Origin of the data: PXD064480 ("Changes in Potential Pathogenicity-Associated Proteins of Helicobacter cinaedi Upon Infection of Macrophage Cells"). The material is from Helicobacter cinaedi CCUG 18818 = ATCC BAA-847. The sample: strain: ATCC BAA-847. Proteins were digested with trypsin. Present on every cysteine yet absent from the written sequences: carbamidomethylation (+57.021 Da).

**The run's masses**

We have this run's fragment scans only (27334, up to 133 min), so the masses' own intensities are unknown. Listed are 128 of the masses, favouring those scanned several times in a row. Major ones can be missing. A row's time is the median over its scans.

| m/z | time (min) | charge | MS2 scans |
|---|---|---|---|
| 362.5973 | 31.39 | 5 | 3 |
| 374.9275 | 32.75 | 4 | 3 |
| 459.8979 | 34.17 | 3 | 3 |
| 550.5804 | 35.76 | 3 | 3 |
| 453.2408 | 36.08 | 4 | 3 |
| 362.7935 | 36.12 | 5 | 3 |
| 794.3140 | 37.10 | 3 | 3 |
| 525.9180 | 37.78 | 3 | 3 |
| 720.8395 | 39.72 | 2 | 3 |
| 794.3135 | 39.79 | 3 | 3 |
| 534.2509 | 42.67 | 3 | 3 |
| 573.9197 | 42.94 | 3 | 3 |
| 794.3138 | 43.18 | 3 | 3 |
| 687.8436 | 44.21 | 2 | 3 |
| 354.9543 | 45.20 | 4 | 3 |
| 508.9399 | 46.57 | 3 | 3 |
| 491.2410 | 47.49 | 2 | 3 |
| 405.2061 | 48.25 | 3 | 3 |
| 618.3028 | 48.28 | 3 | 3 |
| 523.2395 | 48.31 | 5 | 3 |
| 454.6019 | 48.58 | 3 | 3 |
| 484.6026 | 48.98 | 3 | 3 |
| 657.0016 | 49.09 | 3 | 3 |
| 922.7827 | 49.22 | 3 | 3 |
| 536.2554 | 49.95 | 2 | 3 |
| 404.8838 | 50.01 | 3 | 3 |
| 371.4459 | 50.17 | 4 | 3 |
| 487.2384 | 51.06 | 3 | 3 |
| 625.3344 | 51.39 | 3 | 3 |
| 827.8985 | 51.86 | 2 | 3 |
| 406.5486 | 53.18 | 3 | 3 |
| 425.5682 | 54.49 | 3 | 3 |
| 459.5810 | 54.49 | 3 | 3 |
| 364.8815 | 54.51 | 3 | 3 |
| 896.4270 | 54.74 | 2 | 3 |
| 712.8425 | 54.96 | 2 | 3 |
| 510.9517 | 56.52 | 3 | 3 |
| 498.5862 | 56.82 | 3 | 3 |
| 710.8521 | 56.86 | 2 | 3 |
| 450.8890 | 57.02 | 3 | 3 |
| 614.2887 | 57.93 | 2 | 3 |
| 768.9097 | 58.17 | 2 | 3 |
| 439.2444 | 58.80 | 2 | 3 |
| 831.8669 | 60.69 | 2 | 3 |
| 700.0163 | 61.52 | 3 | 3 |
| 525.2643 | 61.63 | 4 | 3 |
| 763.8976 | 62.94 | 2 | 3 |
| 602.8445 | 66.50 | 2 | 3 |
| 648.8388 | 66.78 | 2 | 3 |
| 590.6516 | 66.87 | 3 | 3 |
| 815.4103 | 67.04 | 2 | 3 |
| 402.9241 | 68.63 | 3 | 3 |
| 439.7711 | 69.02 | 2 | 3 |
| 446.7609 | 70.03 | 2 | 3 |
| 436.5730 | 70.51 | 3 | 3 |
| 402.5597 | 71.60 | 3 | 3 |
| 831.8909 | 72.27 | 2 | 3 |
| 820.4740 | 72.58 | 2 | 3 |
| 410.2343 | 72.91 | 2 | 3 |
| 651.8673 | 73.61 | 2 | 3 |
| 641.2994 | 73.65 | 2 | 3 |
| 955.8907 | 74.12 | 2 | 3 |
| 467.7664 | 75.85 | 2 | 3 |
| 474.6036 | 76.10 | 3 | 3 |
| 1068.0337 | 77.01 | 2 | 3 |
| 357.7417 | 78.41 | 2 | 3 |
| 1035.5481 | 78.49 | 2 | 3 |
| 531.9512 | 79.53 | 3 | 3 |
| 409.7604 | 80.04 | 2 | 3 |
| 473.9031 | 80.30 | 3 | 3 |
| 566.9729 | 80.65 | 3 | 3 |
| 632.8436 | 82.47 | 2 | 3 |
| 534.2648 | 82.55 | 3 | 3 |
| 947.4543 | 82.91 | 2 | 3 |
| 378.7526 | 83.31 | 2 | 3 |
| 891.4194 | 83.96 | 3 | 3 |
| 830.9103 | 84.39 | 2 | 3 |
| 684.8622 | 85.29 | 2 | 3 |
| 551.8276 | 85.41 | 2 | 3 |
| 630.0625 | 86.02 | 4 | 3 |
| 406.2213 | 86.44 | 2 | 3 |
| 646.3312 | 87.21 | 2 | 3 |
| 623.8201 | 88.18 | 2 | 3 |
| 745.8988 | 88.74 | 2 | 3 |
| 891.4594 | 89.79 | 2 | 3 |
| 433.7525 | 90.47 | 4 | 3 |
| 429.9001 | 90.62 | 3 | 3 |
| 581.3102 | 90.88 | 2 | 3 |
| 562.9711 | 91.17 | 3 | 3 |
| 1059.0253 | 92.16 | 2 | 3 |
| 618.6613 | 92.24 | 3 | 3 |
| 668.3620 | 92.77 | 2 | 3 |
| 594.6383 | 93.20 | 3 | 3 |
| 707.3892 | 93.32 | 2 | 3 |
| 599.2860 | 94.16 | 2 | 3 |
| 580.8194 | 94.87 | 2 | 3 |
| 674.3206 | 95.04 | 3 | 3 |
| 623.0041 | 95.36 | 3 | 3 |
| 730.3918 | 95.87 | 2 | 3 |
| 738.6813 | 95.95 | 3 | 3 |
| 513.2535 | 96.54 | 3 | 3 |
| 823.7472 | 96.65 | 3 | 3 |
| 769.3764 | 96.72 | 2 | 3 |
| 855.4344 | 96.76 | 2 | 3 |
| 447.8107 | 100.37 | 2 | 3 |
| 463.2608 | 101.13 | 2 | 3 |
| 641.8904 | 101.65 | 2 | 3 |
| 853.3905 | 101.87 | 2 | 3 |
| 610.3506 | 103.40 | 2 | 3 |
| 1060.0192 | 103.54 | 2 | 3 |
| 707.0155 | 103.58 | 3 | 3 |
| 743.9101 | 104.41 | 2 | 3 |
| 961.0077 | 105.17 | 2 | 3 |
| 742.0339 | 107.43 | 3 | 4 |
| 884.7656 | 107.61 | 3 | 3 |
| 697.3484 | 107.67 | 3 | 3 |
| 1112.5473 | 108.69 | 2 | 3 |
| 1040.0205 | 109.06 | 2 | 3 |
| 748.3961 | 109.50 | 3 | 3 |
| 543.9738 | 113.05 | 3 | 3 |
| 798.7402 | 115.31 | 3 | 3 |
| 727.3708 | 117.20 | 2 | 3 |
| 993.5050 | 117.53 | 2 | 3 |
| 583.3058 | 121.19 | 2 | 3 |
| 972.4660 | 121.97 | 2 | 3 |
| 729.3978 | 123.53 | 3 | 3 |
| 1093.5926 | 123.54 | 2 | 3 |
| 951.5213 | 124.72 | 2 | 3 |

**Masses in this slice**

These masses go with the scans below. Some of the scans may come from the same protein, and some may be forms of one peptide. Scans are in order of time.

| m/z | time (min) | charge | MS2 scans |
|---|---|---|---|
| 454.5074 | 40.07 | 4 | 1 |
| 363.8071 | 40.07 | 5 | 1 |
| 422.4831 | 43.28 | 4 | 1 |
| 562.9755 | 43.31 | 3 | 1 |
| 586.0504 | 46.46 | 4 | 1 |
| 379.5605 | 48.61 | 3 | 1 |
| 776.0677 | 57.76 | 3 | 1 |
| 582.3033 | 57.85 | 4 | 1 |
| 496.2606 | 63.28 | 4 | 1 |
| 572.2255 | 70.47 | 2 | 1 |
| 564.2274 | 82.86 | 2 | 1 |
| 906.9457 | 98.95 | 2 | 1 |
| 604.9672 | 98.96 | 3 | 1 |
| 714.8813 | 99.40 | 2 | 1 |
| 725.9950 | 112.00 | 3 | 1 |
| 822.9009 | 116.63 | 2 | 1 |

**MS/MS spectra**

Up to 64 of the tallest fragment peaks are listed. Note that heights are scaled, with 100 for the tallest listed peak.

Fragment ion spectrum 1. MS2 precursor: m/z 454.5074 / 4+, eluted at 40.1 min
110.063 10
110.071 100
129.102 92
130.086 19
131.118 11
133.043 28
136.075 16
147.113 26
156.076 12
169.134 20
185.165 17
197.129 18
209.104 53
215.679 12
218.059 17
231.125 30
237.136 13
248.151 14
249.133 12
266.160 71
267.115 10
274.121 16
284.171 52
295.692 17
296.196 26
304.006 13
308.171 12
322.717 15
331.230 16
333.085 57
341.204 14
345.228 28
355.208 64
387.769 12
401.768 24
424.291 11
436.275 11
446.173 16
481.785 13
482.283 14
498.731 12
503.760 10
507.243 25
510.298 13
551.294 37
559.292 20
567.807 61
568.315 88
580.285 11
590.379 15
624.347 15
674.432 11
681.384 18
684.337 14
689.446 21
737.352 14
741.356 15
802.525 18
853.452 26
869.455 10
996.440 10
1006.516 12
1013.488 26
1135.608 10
What each peak is:
147.113	y1 +K
284.171	y2 +H
355.208	y3 +A
568.315	y5 +NV
341.204	y6++ +L
853.452	y8 +GD
1013.488	y9 +C
507.243	y9++
266.160	b2 +KH
590.379	b5 +KPV
295.692	b5++
689.446	b6 +V
345.228	b6++
802.525	b7 +I
401.768	b7++
481.785	b8++ +C
510.298	b9++ +G
567.807	b10++ +D
624.347	b11++ +L
681.384	b12++ +N
129.102	y1-H2O
130.086	y1-NH3
551.294	y5-NH3
996.440	y9-NH3
498.731	y9-NH3++
248.151	b2-H2O
249.133	b2-NH3
559.292	b10-NH3++
169.134	internal-PV-CO
197.129	internal-PV
209.104	internal-AH
218.059	internal-CG
274.121	internal-IC
296.196	internal-PVV
308.171	internal-VAH
333.085	internal-CGD
424.291	internal-KPVV
446.173	internal-ICGD
110.071	imm H
133.043	imm C(cam)
482.283	b8++ M+1
Proposed peptide: KHKPVVICGDLNVAHK (prob. 0.99)
From: Exodeoxyribonuclease (lexA, A0AAI8MM40)

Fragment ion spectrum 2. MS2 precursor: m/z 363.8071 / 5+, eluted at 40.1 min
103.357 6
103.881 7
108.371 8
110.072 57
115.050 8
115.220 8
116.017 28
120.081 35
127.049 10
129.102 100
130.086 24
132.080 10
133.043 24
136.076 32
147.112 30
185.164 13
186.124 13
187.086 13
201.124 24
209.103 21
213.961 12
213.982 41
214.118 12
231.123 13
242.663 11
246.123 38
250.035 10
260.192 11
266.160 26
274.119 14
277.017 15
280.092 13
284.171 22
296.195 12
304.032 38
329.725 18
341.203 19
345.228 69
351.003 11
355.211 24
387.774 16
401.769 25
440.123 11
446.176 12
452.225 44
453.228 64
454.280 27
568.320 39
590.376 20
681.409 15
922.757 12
Same neutral mass as scan 1, in a different charge state and at about the same time. Recurring here: that scan's b5, b6++, b7++, y1, y2, y3, y5 and y6++.
What each peak is:
147.112	y1 +K
284.171	y2 +H
355.211	y3 +A
454.280	y4 +V
568.320	y5 +N
681.409	y6 +L
341.203	y6++
266.160	b2 +KH
590.376	b5 +KPV
345.228	b6++ +V
401.769	b7++ +I
129.102	y1-H2O
130.086	y1-NH3
296.195	internal-PVV
110.072	imm H
133.043	imm C(cam)
Proposed peptide: KHKPVVICGDLNVAHK (prob. 0.99)
From: Exodeoxyribonuclease (lexA, A0AAI8MM40)

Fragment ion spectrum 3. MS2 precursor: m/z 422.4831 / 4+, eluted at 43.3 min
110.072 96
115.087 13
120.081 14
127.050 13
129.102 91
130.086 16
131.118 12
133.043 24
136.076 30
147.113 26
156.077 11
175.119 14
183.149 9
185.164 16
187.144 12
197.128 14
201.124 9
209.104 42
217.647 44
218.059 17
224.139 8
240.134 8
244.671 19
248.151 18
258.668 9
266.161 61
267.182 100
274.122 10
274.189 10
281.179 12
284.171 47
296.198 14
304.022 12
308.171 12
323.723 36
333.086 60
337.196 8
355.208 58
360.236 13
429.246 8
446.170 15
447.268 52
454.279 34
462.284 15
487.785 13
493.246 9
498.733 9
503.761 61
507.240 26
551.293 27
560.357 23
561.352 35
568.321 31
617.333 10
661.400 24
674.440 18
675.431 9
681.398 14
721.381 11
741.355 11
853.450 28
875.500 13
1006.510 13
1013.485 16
Relative to scan 2, the neutral mass is about 128.10 Da lighter. The peaks in common include scan 2's y1, y2, y3, y4, y5 and y6. Shifted by that mass, divided by the ion's charge: scan 2's b5 to 462.284 (b4 here), b6++ to 281.179 (b5++ here).
What each peak is:
147.113	y1 +K
284.171	y2 +H
355.208	y3 +A
454.279	y4 +V
568.321	y5 +N
681.398	y6 +L
853.450	y8 +GD
1013.485	y9 +C
507.240	y9++
266.161	b2 +HK
462.284	b4 +PV
561.352	b5 +V
281.179	b5++
674.440	b6 +I
1006.510	b9 +CGD
503.761	b9++
617.333	b11++ +LN
129.102	y1-H2O
130.086	y1-NH3
337.196	y3-H2O
551.293	y5-NH3
498.733	y9-NH3++
248.151	b2-H2O
197.128	internal-PV
209.104	internal-AH
218.059	internal-CG
274.122	internal-IC
296.198	internal-PVV
308.171	internal-VAH
333.086	internal-CGD
446.170	internal-ICGD
110.072	imm H
133.043	imm C(cam)
Proposed peptide: HKPVVICGDLNVAHK (prob. 0.99)
From: Exodeoxyribonuclease (lexA, A0AAI8MM40)

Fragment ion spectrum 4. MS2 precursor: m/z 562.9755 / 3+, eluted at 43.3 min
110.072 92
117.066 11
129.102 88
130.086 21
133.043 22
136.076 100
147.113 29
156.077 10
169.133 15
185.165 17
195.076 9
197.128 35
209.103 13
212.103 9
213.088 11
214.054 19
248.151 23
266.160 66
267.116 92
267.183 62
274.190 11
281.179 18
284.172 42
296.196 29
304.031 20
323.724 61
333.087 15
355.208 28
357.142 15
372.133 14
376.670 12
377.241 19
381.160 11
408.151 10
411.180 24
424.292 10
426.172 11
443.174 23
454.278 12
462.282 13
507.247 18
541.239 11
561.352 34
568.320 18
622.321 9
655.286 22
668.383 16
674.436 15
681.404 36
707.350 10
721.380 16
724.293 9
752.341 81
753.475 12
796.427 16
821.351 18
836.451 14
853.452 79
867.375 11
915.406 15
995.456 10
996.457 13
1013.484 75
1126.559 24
The same neutral mass as scan 3, in a different charge state and at about the same time. Shared peaks include that scan's y2, y3, y4, y5, y6, y8, y9 and y9++.
What each peak is:
147.113	y1 +K
284.172	y2 +H
355.208	y3 +A
454.278	y4 +V
568.320	y5 +N
681.404	y6 +L
796.427	y7 +D
853.452	y8 +G
1013.484	y9 +C
507.247	y9++
1126.559	y10 +I
266.160	b2 +HK
462.282	b4 +PV
561.352	b5 +V
281.179	b5++
674.436	b6 +I
129.102	y1-H2O
130.086	y1-NH3
996.457	y9-NH3
248.151	b2-H2O
296.196	internal-PVV
333.087	internal-CGD
424.292	internal-KPVV
110.072	imm H
133.043	imm C(cam)
Proposed peptide: HKPVVICGDLNVAHK (prob. 0.99)
From: Exodeoxyribonuclease (lexA, A0AAI8MM40)

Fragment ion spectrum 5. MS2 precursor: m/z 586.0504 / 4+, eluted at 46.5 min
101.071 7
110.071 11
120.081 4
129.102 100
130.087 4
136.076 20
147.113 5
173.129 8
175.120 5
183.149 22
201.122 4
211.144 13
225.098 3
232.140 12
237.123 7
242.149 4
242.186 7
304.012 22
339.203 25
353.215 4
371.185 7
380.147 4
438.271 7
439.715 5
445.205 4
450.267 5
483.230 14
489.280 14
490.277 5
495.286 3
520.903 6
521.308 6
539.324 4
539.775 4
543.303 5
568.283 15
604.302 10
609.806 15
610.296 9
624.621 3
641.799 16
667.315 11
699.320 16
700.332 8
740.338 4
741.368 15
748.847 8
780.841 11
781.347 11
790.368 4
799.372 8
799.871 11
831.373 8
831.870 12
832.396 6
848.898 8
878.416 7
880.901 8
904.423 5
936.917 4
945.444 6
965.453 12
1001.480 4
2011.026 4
What each peak is:
175.120	y1 +R
232.140	y2 +G
489.280	y4 +KE
604.302	y5 +D
741.368	y6 +H
371.185	y6++
878.416	y7 +H
439.715	y7++
965.453	y8 +S
483.230	y8++
539.775	y9++ +I
568.283	y10++ +G
641.799	y11++ +M[Oxidation]
699.320	y12++ +D
780.841	y13++ +Y
520.903	y13+++
831.373	y14++ +T
880.901	y15++ +V
1001.480	y17++ +LQ
700.332	y18+++ +P
242.186	b2 +IK
609.806	y11-CH4SO++
667.315	y12-CH4SO++
748.847	y13-CH4SO++
799.372	y14-CH4SO++
339.203	internal-PLQ
380.147	internal-TYD
438.271	internal-PLQV
101.071	imm Q
110.071	imm H
136.076	imm Y
781.347	y13++ M+1
799.871	y14-CH4SO++ M+1
831.870	y14++ M+1
Proposed peptide: IKPLQVTYDM[Oxidation]GISHHDKEGR selected as M+1 (prob. 0.99)
From: Exodeoxyribonuclease (lexA, A0AAI8MM40)

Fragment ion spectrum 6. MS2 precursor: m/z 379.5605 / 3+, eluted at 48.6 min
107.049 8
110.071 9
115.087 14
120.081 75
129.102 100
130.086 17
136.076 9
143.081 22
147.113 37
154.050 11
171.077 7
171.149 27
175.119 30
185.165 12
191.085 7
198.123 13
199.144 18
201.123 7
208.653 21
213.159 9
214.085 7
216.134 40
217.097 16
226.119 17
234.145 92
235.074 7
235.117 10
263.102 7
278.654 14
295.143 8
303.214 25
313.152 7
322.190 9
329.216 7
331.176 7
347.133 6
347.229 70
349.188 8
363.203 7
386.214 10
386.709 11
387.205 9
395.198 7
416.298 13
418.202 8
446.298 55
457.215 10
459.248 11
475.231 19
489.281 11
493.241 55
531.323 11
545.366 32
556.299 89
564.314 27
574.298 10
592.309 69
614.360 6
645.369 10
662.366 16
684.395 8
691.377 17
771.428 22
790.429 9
What each peak is:
147.113	y1 +K
234.145	y2 +S
347.229	y3 +L
446.298	y4 +V
545.366	y5 +V
349.188	b3 +KGY
493.241	b5 +SG
592.309	b6 +V
691.377	b7 +V
129.102	y1-H2O
130.086	y1-NH3
216.134	y2-H2O
329.216	y3-H2O
331.176	b3-H2O
475.231	b5-H2O
574.298	b6-H2O
564.314	a6
171.149	internal-VV-CO
185.165	internal-VL-CO
199.144	internal-VV
201.123	internal-LS
213.159	internal-VL
136.076	imm Y
Proposed peptide: KGYSGVVVLSK (prob. 0.99)
From: Exodeoxyribonuclease (lexA, A0AAI8MM40)
Another precursor seems to contribute: FDPQSAVSKPHFR (4+), giving y1 175.119, b2 263.102, y2 322.190, y3 459.248, y4 556.299, y5 684.395, y6 771.428

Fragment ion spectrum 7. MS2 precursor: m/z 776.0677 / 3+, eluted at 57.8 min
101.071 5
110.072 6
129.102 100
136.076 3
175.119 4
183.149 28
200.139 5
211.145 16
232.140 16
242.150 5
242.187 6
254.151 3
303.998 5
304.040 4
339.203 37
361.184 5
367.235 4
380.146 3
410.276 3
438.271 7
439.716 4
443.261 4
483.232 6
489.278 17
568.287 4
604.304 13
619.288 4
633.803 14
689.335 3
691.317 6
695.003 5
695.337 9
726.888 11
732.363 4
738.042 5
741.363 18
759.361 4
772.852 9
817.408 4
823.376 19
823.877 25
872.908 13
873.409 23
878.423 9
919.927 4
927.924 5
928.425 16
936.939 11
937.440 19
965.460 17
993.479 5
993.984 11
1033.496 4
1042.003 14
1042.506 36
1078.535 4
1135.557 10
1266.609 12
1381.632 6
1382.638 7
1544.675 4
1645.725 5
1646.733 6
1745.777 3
What each peak is:
175.119	y1 +R
232.140	y2 +G
361.184	y3 +E
489.278	y4 +K
604.304	y5 +D
741.363	y6 +H
878.423	y7 +H
439.716	y7++
965.460	y8 +S
483.232	y8++
1078.535	y9 +I
1135.557	y10 +G
568.287	y10++
1266.609	y11 +M
633.803	y11++
1381.632	y12 +D
691.317	y12++
1544.675	y13 +Y
772.852	y13++
1645.725	y14 +T
823.376	y14++
872.908	y15++ +V
936.939	y16++ +Q
993.479	y17++ +L
1042.003	y18++ +P
695.003	y18+++
242.187	b2 +IK
927.924	y16-H2O++
928.425	y16-NH3++
1033.496	y18-NH3++
183.149	internal-PL-CO
211.145	internal-PL
242.150	internal-LQ
339.203	internal-PLQ
380.146	internal-TYD
438.271	internal-PLQV
101.071	imm Q
110.072	imm H
136.076	imm Y
695.337	y18+++ M+1
823.877	y14++ M+1
873.409	y15++ M+1
937.440	y16++ M+1
993.984	y17++ M+1
1042.506	y18++ M+1
1382.638	y12 M+1
1646.733	y14 M+1
Proposed peptide: IKPLQVTYDMGISHHDKEGR selected as M+2 (prob. 0.99)
From: Exodeoxyribonuclease (lexA, A0AAI8MM40)

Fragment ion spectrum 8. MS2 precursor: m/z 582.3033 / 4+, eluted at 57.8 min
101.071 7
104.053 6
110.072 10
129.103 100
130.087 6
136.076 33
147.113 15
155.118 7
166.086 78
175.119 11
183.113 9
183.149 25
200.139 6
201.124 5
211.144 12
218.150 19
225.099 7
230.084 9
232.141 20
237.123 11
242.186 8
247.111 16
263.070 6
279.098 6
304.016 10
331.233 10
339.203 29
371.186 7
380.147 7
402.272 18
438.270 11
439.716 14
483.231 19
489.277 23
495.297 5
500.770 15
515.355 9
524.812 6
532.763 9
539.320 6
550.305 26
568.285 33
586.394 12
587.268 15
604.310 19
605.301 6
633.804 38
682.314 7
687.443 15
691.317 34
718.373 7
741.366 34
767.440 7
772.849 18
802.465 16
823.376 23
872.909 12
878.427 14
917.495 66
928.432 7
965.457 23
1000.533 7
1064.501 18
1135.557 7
What each peak is:
175.119	y1 +R
232.141	y2 +G
489.277	y4 +KE
604.310	y5 +D
741.366	y6 +H
371.186	y6++
878.427	y7 +H
439.716	y7++
965.457	y8 +S
483.231	y8++
1135.557	y10 +GI
568.285	y10++
633.804	y11++ +M
691.317	y12++ +D
772.849	y13++ +Y
823.376	y14++ +T
872.909	y15++ +V
242.186	b2 +IK
682.314	y12-H2O++
928.432	y16-NH3++
218.150	b4-NH3++
183.113	internal-VT-H2O
183.149	internal-PL-CO
201.124	internal-VT
211.144	internal-PL
225.099	internal-SH
279.098	internal-YD
339.203	internal-PLQ
380.147	internal-TYD
438.270	internal-PLQV
539.320	internal-PLQVT
101.071	imm Q
104.053	imm M
110.072	imm H
136.076	imm Y
Proposed peptide: IKPLQVTYDMGISHHDKEGR selected as M+2 (prob. 0.99)
From: Exodeoxyribonuclease (lexA, A0AAI8MM40)

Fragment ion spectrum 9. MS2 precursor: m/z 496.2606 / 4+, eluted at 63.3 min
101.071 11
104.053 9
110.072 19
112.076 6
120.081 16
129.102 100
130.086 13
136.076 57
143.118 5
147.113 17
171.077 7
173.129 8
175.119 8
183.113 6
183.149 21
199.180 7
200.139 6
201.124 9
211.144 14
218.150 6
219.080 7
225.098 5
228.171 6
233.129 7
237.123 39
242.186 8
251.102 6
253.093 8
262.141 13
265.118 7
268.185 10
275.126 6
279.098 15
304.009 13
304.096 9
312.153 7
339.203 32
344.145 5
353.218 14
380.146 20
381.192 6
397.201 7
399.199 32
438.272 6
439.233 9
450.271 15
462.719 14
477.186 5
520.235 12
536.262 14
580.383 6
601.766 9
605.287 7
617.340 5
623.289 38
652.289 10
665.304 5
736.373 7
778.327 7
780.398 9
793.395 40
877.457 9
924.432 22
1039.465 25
What each peak is:
147.113	y1 +K
262.141	y2 +D
399.199	y3 +H
536.262	y4 +H
623.289	y5 +S
736.373	y6 +I
793.395	y7 +G
397.201	y7++
924.432	y8 +M
462.719	y8++
1039.465	y9 +D
520.235	y9++
601.766	y10++ +Y
652.289	y11++ +T
242.186	b2 +IK
580.383	b5 +PLQ
129.102	y1-H2O
130.086	y1-NH3
381.192	y3-H2O
218.150	b4-NH3++
173.129	internal-VT-CO
183.113	internal-VT-H2O
183.149	internal-PL-CO
201.124	internal-VT
211.144	internal-PL
225.098	internal-SH
237.123	internal-TY-CO
251.102	internal-YD-CO
253.093	internal-HD
265.118	internal-TY
275.126	internal-HH
279.098	internal-YD
304.096	internal-DMG
339.203	internal-PLQ
380.146	internal-TYD
438.272	internal-PLQV
477.186	internal-SHHD
101.071	imm Q
104.053	imm M
110.072	imm H
136.076	imm Y
Proposed peptide: IKPLQVTYDMGISHHDK (prob. 0.99)
From: Exodeoxyribonuclease (lexA, A0AAI8MM40)

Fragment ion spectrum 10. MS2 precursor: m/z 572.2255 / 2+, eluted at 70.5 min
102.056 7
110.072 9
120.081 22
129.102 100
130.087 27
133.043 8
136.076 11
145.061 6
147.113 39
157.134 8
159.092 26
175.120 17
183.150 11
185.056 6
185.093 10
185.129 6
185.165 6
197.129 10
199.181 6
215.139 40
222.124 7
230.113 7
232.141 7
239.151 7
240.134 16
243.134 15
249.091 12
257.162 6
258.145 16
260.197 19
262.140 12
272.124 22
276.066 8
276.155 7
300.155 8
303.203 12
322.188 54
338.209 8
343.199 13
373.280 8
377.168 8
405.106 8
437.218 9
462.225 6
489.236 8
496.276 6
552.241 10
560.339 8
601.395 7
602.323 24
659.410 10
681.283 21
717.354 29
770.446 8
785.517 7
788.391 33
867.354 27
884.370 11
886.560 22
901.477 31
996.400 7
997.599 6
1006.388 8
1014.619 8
What each peak is:
175.120	y1 +R
322.188	y2 +F
437.218	y3 +D
552.241	y4 +D
681.283	y5 +E
867.354	y6 +W
996.400	y7 +E
249.091	a2
102.056	imm E
120.081	imm F
159.092	imm W
Proposed peptide: M[Oxidation]EWEDDFR (prob. 0.99)
From: Exodeoxyribonuclease (lexA, A0AAI8MM40)
Another precursor seems to contribute: EILADIQEGR (2+), giving y2 232.141, b2 243.134, y5 602.323, y6 717.354, y7 788.391, y8 901.477

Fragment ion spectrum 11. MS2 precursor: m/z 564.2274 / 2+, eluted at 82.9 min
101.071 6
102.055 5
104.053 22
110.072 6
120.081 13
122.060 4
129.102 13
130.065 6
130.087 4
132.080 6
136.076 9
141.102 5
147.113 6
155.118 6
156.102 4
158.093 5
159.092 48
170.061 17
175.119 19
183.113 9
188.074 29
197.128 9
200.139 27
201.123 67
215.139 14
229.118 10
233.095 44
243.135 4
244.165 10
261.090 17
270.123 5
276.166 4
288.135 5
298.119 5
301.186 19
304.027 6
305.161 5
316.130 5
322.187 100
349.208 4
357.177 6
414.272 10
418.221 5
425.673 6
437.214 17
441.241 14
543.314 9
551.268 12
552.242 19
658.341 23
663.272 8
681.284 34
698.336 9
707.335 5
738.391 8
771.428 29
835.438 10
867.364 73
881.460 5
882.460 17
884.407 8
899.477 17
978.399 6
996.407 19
Against scan 10, the neutral mass is about 16.00 Da lighter. Recurring here: scan 10's y1, y2, y3, y4, y5, y6 and y7.
What each peak is:
175.119	y1 +R
322.187	y2 +F
437.214	y3 +D
552.242	y4 +D
681.284	y5 +E
867.364	y6 +W
996.407	y7 +E
261.090	b2 +ME
158.093	y1-NH3
305.161	y2-NH3
663.272	y5-H2O
425.673	y6-NH3++
978.399	y7-H2O
233.095	a2
288.135	internal-EW-CO
298.119	internal-EW-H2O
316.130	internal-EW
102.055	imm E
104.053	imm M
120.081	imm F
159.092	imm W
Proposed peptide: MEWEDDFR (prob. 0.99)
From: Exodeoxyribonuclease (lexA, A0AAI8MM40)

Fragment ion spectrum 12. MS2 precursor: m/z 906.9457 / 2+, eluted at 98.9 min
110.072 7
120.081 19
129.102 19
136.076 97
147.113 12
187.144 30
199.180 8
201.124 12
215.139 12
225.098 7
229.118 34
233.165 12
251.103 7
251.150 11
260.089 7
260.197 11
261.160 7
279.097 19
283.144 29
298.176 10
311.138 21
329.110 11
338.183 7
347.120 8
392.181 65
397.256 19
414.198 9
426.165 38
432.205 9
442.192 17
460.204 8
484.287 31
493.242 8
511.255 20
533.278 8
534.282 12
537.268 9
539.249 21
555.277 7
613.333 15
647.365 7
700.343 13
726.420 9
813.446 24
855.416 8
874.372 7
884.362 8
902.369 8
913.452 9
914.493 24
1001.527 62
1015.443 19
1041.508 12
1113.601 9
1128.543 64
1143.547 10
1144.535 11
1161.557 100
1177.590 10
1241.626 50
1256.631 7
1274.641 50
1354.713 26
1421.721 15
What each peak is:
147.113	y1 +K
260.197	y2 +L
397.256	y3 +H
484.287	y4 +S
613.333	y5 +E
726.420	y6 +L
813.446	y7 +S
914.493	y8 +T
1001.527	y9 +S
1161.557	y10 +C
1274.641	y11 +L
1421.721	y12 +F
229.118	b2 +ID
392.181	b3 +Y
539.249	b4 +F
129.102	y1-H2O
1143.547	y10-H2O
1144.535	y10-NH3
1256.631	y11-H2O
201.124	a2
511.255	a4
225.098	internal-SH
233.165	internal-FL-CO
251.103	internal-DY-CO
251.150	internal-HL
261.160	internal-FL
279.097	internal-DY
283.144	internal-YF-CO
311.138	internal-YF
338.183	internal-SHL
426.165	internal-DYF
110.072	imm H
120.081	imm F
136.076	imm Y
Proposed peptide: IDYFLCSTSLESHLK (prob. 0.99)
From: Exodeoxyribonuclease (lexA, A0AAI8MM40)
Another precursor seems to contribute: SGDSIIISQNVYGGTFR (2+), giving b3 260.089, b4 347.120, b5 460.204, y6 700.343, y8 913.452, y9 1041.508, y10 1128.543, y11 1241.626, y12 1354.713

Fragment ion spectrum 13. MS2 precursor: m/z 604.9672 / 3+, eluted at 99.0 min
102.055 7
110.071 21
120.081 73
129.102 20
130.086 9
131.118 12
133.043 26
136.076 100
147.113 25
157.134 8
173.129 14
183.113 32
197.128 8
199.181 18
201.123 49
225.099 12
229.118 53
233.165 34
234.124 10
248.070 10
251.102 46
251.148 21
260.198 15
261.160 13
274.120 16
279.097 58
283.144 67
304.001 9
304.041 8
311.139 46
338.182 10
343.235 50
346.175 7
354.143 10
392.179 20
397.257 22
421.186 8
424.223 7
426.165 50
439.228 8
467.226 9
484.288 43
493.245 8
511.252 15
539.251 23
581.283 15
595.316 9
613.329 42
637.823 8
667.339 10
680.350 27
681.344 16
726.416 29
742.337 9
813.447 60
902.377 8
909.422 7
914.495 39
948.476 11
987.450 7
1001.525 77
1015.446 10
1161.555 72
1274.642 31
The same neutral mass as scan 12, in a different charge state and at about the same time. The peaks in common include scan 12's y4, y5, y6, y7, y8, y9, y10 and y11.
What each peak is:
147.113	y1 +K
260.198	y2 +L
397.257	y3 +H
484.288	y4 +S
613.329	y5 +E
726.416	y6 +L
813.447	y7 +S
914.495	y8 +T
1001.525	y9 +S
1161.555	y10 +C
581.283	y10++
1274.642	y11 +L
637.823	y11++
229.118	b2 +ID
392.179	b3 +Y
539.251	b4 +F
129.102	y1-H2O
130.086	y1-NH3
595.316	y5-H2O
201.123	a2
511.252	a4
225.099	internal-SH
233.165	internal-FL-CO
248.070	internal-CS
251.102	internal-DY-CO
251.148	internal-HL
261.160	internal-FL
274.120	internal-LC
279.097	internal-DY
283.144	internal-YF-CO
311.139	internal-YF
338.182	internal-SHL
354.143	internal-ESH
424.223	internal-YFL
426.165	internal-DYF
467.226	internal-LESH
102.055	imm E
110.071	imm H
120.081	imm F
133.043	imm C(cam)
136.076	imm Y
Proposed peptide: IDYFLCSTSLESHLK (prob. 0.99)
From: Exodeoxyribonuclease (lexA, A0AAI8MM40)

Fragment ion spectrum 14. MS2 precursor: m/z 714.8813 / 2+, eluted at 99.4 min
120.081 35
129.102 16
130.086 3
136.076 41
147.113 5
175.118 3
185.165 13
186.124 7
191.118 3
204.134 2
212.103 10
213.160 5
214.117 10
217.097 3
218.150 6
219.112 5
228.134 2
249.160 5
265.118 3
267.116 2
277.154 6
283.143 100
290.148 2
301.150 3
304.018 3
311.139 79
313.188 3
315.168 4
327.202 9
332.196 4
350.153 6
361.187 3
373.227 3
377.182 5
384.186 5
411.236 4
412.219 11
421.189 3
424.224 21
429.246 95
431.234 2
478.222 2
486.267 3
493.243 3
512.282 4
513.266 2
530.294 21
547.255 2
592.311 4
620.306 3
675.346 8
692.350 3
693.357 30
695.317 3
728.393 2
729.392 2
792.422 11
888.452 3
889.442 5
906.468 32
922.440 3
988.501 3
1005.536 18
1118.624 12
What each peak is:
147.113	y1 +K
218.150	y2 +A
332.196	y3 +N
429.246	y4 +P
530.294	y5 +T
693.357	y6 +Y
792.422	y7 +V
906.468	y8 +N
1005.536	y9 +V
1118.624	y10 +L
311.139	b2 +FY
424.224	b3 +L
129.102	y1-H2O
130.086	y1-NH3
315.168	y3-NH3
411.236	y4-H2O
412.219	y4-NH3
512.282	y5-H2O
513.266	y5-NH3
675.346	y6-H2O
888.452	y8-H2O
889.442	y8-NH3
620.306	b5-NH3
283.143	a2
185.165	internal-LV-CO
186.124	internal-VN-CO
212.103	internal-PN
213.160	internal-LV
214.117	internal-VN
249.160	internal-YL-CO
265.118	internal-YT
277.154	internal-YL
313.188	internal-VNV
327.202	internal-LVN
377.182	internal-NVY
384.186	internal-TPNA
120.081	imm F
136.076	imm Y
Proposed peptide: FYLVNVYTPNAK (prob. 0.99)
From: Exodeoxyribonuclease (lexA, A0AAI8MM40)

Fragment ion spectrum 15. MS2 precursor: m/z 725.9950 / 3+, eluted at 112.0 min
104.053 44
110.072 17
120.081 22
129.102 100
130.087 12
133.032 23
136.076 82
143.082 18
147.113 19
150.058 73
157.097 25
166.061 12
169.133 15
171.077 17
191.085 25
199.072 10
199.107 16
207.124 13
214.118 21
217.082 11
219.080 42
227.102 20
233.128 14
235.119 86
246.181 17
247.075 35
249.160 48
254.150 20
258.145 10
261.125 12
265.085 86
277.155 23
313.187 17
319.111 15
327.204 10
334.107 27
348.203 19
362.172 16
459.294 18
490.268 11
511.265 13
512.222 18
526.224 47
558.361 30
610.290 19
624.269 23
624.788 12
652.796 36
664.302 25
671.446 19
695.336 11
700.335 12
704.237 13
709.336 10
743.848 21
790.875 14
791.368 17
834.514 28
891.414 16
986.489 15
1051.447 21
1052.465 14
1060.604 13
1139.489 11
What each peak is:
150.058	y1 +M
265.085	y2 +D
277.155	b2 +IY
511.265	b4 +PH
664.302	b11++
790.875	b14++ +PVG
247.075	y2-H2O
249.160	a2
254.150	internal-PVG
258.145	internal-GLS
334.107	internal-SMD
348.203	internal-PHI
104.053	imm M
110.072	imm H
120.081	imm F
136.076	imm Y
Proposed peptide: IYPHIFGSDHCPVGLSMDM (prob. 0.90)
From: Exodeoxyribonuclease (lexA, A0AAI8MM40)

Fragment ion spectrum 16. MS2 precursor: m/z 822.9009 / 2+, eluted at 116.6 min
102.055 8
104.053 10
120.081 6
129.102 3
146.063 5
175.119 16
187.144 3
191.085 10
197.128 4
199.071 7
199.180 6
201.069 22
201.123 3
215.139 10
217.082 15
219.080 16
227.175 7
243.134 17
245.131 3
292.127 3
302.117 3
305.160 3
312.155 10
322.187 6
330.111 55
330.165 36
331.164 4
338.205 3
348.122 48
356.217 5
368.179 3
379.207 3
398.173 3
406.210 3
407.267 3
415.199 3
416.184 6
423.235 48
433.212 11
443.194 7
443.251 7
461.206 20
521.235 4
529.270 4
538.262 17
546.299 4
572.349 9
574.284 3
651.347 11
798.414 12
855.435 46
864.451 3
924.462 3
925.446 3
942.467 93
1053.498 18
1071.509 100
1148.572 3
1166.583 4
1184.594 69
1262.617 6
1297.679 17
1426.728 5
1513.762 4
What each peak is:
175.119	y1 +R
322.187	y2 +F
423.235	y3 +T
538.262	y4 +D
651.347	y5 +I
798.414	y6 +F
855.435	y7 +G
942.467	y8 +S
1071.509	y9 +E
1184.594	y10 +L
1297.679	y11 +L
1426.728	y12 +E
1513.762	y13 +S
219.080	b2 +MS
348.122	b3 +E
461.206	b4 +L
305.160	y2-NH3
406.210	y3-NH3
521.235	y4-NH3
924.462	y8-H2O
925.446	y8-NH3
1053.498	y9-H2O
1166.583	y10-H2O
201.069	b2-H2O
330.111	b3-H2O
443.194	b4-H2O
191.085	a2
433.212	a4
199.071	internal-SE-H2O
199.180	internal-LL-CO
215.139	internal-EL-CO
217.082	internal-SE
227.175	internal-LL
243.134	internal-EL
292.127	internal-SGF
312.155	internal-SEL-H2O
330.165	internal-SEL
338.205	internal-ELL-H2O
356.217	internal-ELL
443.251	internal-SELL
102.055	imm E
104.053	imm M
120.081	imm F
Proposed peptide: MSELLESGFIDTFR (prob. 0.99)
From: Exodeoxyribonuclease (lexA, A0AAI8MM40)

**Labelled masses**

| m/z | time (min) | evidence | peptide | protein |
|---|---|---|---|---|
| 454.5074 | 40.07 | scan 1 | KHKPVVICGDLNVAHK | lexA |
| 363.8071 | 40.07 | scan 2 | KHKPVVICGDLNVAHK | lexA |
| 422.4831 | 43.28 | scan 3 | HKPVVICGDLNVAHK | lexA |
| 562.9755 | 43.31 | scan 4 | HKPVVICGDLNVAHK | lexA |
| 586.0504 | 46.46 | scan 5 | IKPLQVTYDM[Oxidation]GISHHDKEGR selected as M+1 | lexA |
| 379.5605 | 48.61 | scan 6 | KGYSGVVVLSK | lexA |
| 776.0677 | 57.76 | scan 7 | IKPLQVTYDMGISHHDKEGR selected as M+2 | lexA |
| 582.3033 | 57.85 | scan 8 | IKPLQVTYDMGISHHDKEGR selected as M+2 | lexA |
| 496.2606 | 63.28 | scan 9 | IKPLQVTYDMGISHHDK | lexA |
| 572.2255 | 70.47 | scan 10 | M[Oxidation]EWEDDFR | lexA |
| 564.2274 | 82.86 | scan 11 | MEWEDDFR | lexA |
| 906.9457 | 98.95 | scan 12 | IDYFLCSTSLESHLK | lexA |
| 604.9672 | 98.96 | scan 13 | IDYFLCSTSLESHLK | lexA |
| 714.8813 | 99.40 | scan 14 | FYLVNVYTPNAK | lexA |
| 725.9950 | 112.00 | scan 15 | IYPHIFGSDHCPVGLSMDM | lexA |
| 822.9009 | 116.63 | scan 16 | MSELLESGFIDTFR | lexA |

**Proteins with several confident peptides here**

- Scans 1, 2, 3, 4, 5, 6, 7, 8, 9, 10, 11, 12, 13, 14, 15 and 16: 10 peptides of Exodeoxyribonuclease (lexA, A0AAI8MM40). These scans cover residues 60-90, 99-110, 120-127, 135-150, 174-187, 215-229 and 233-251 of its 251 residues.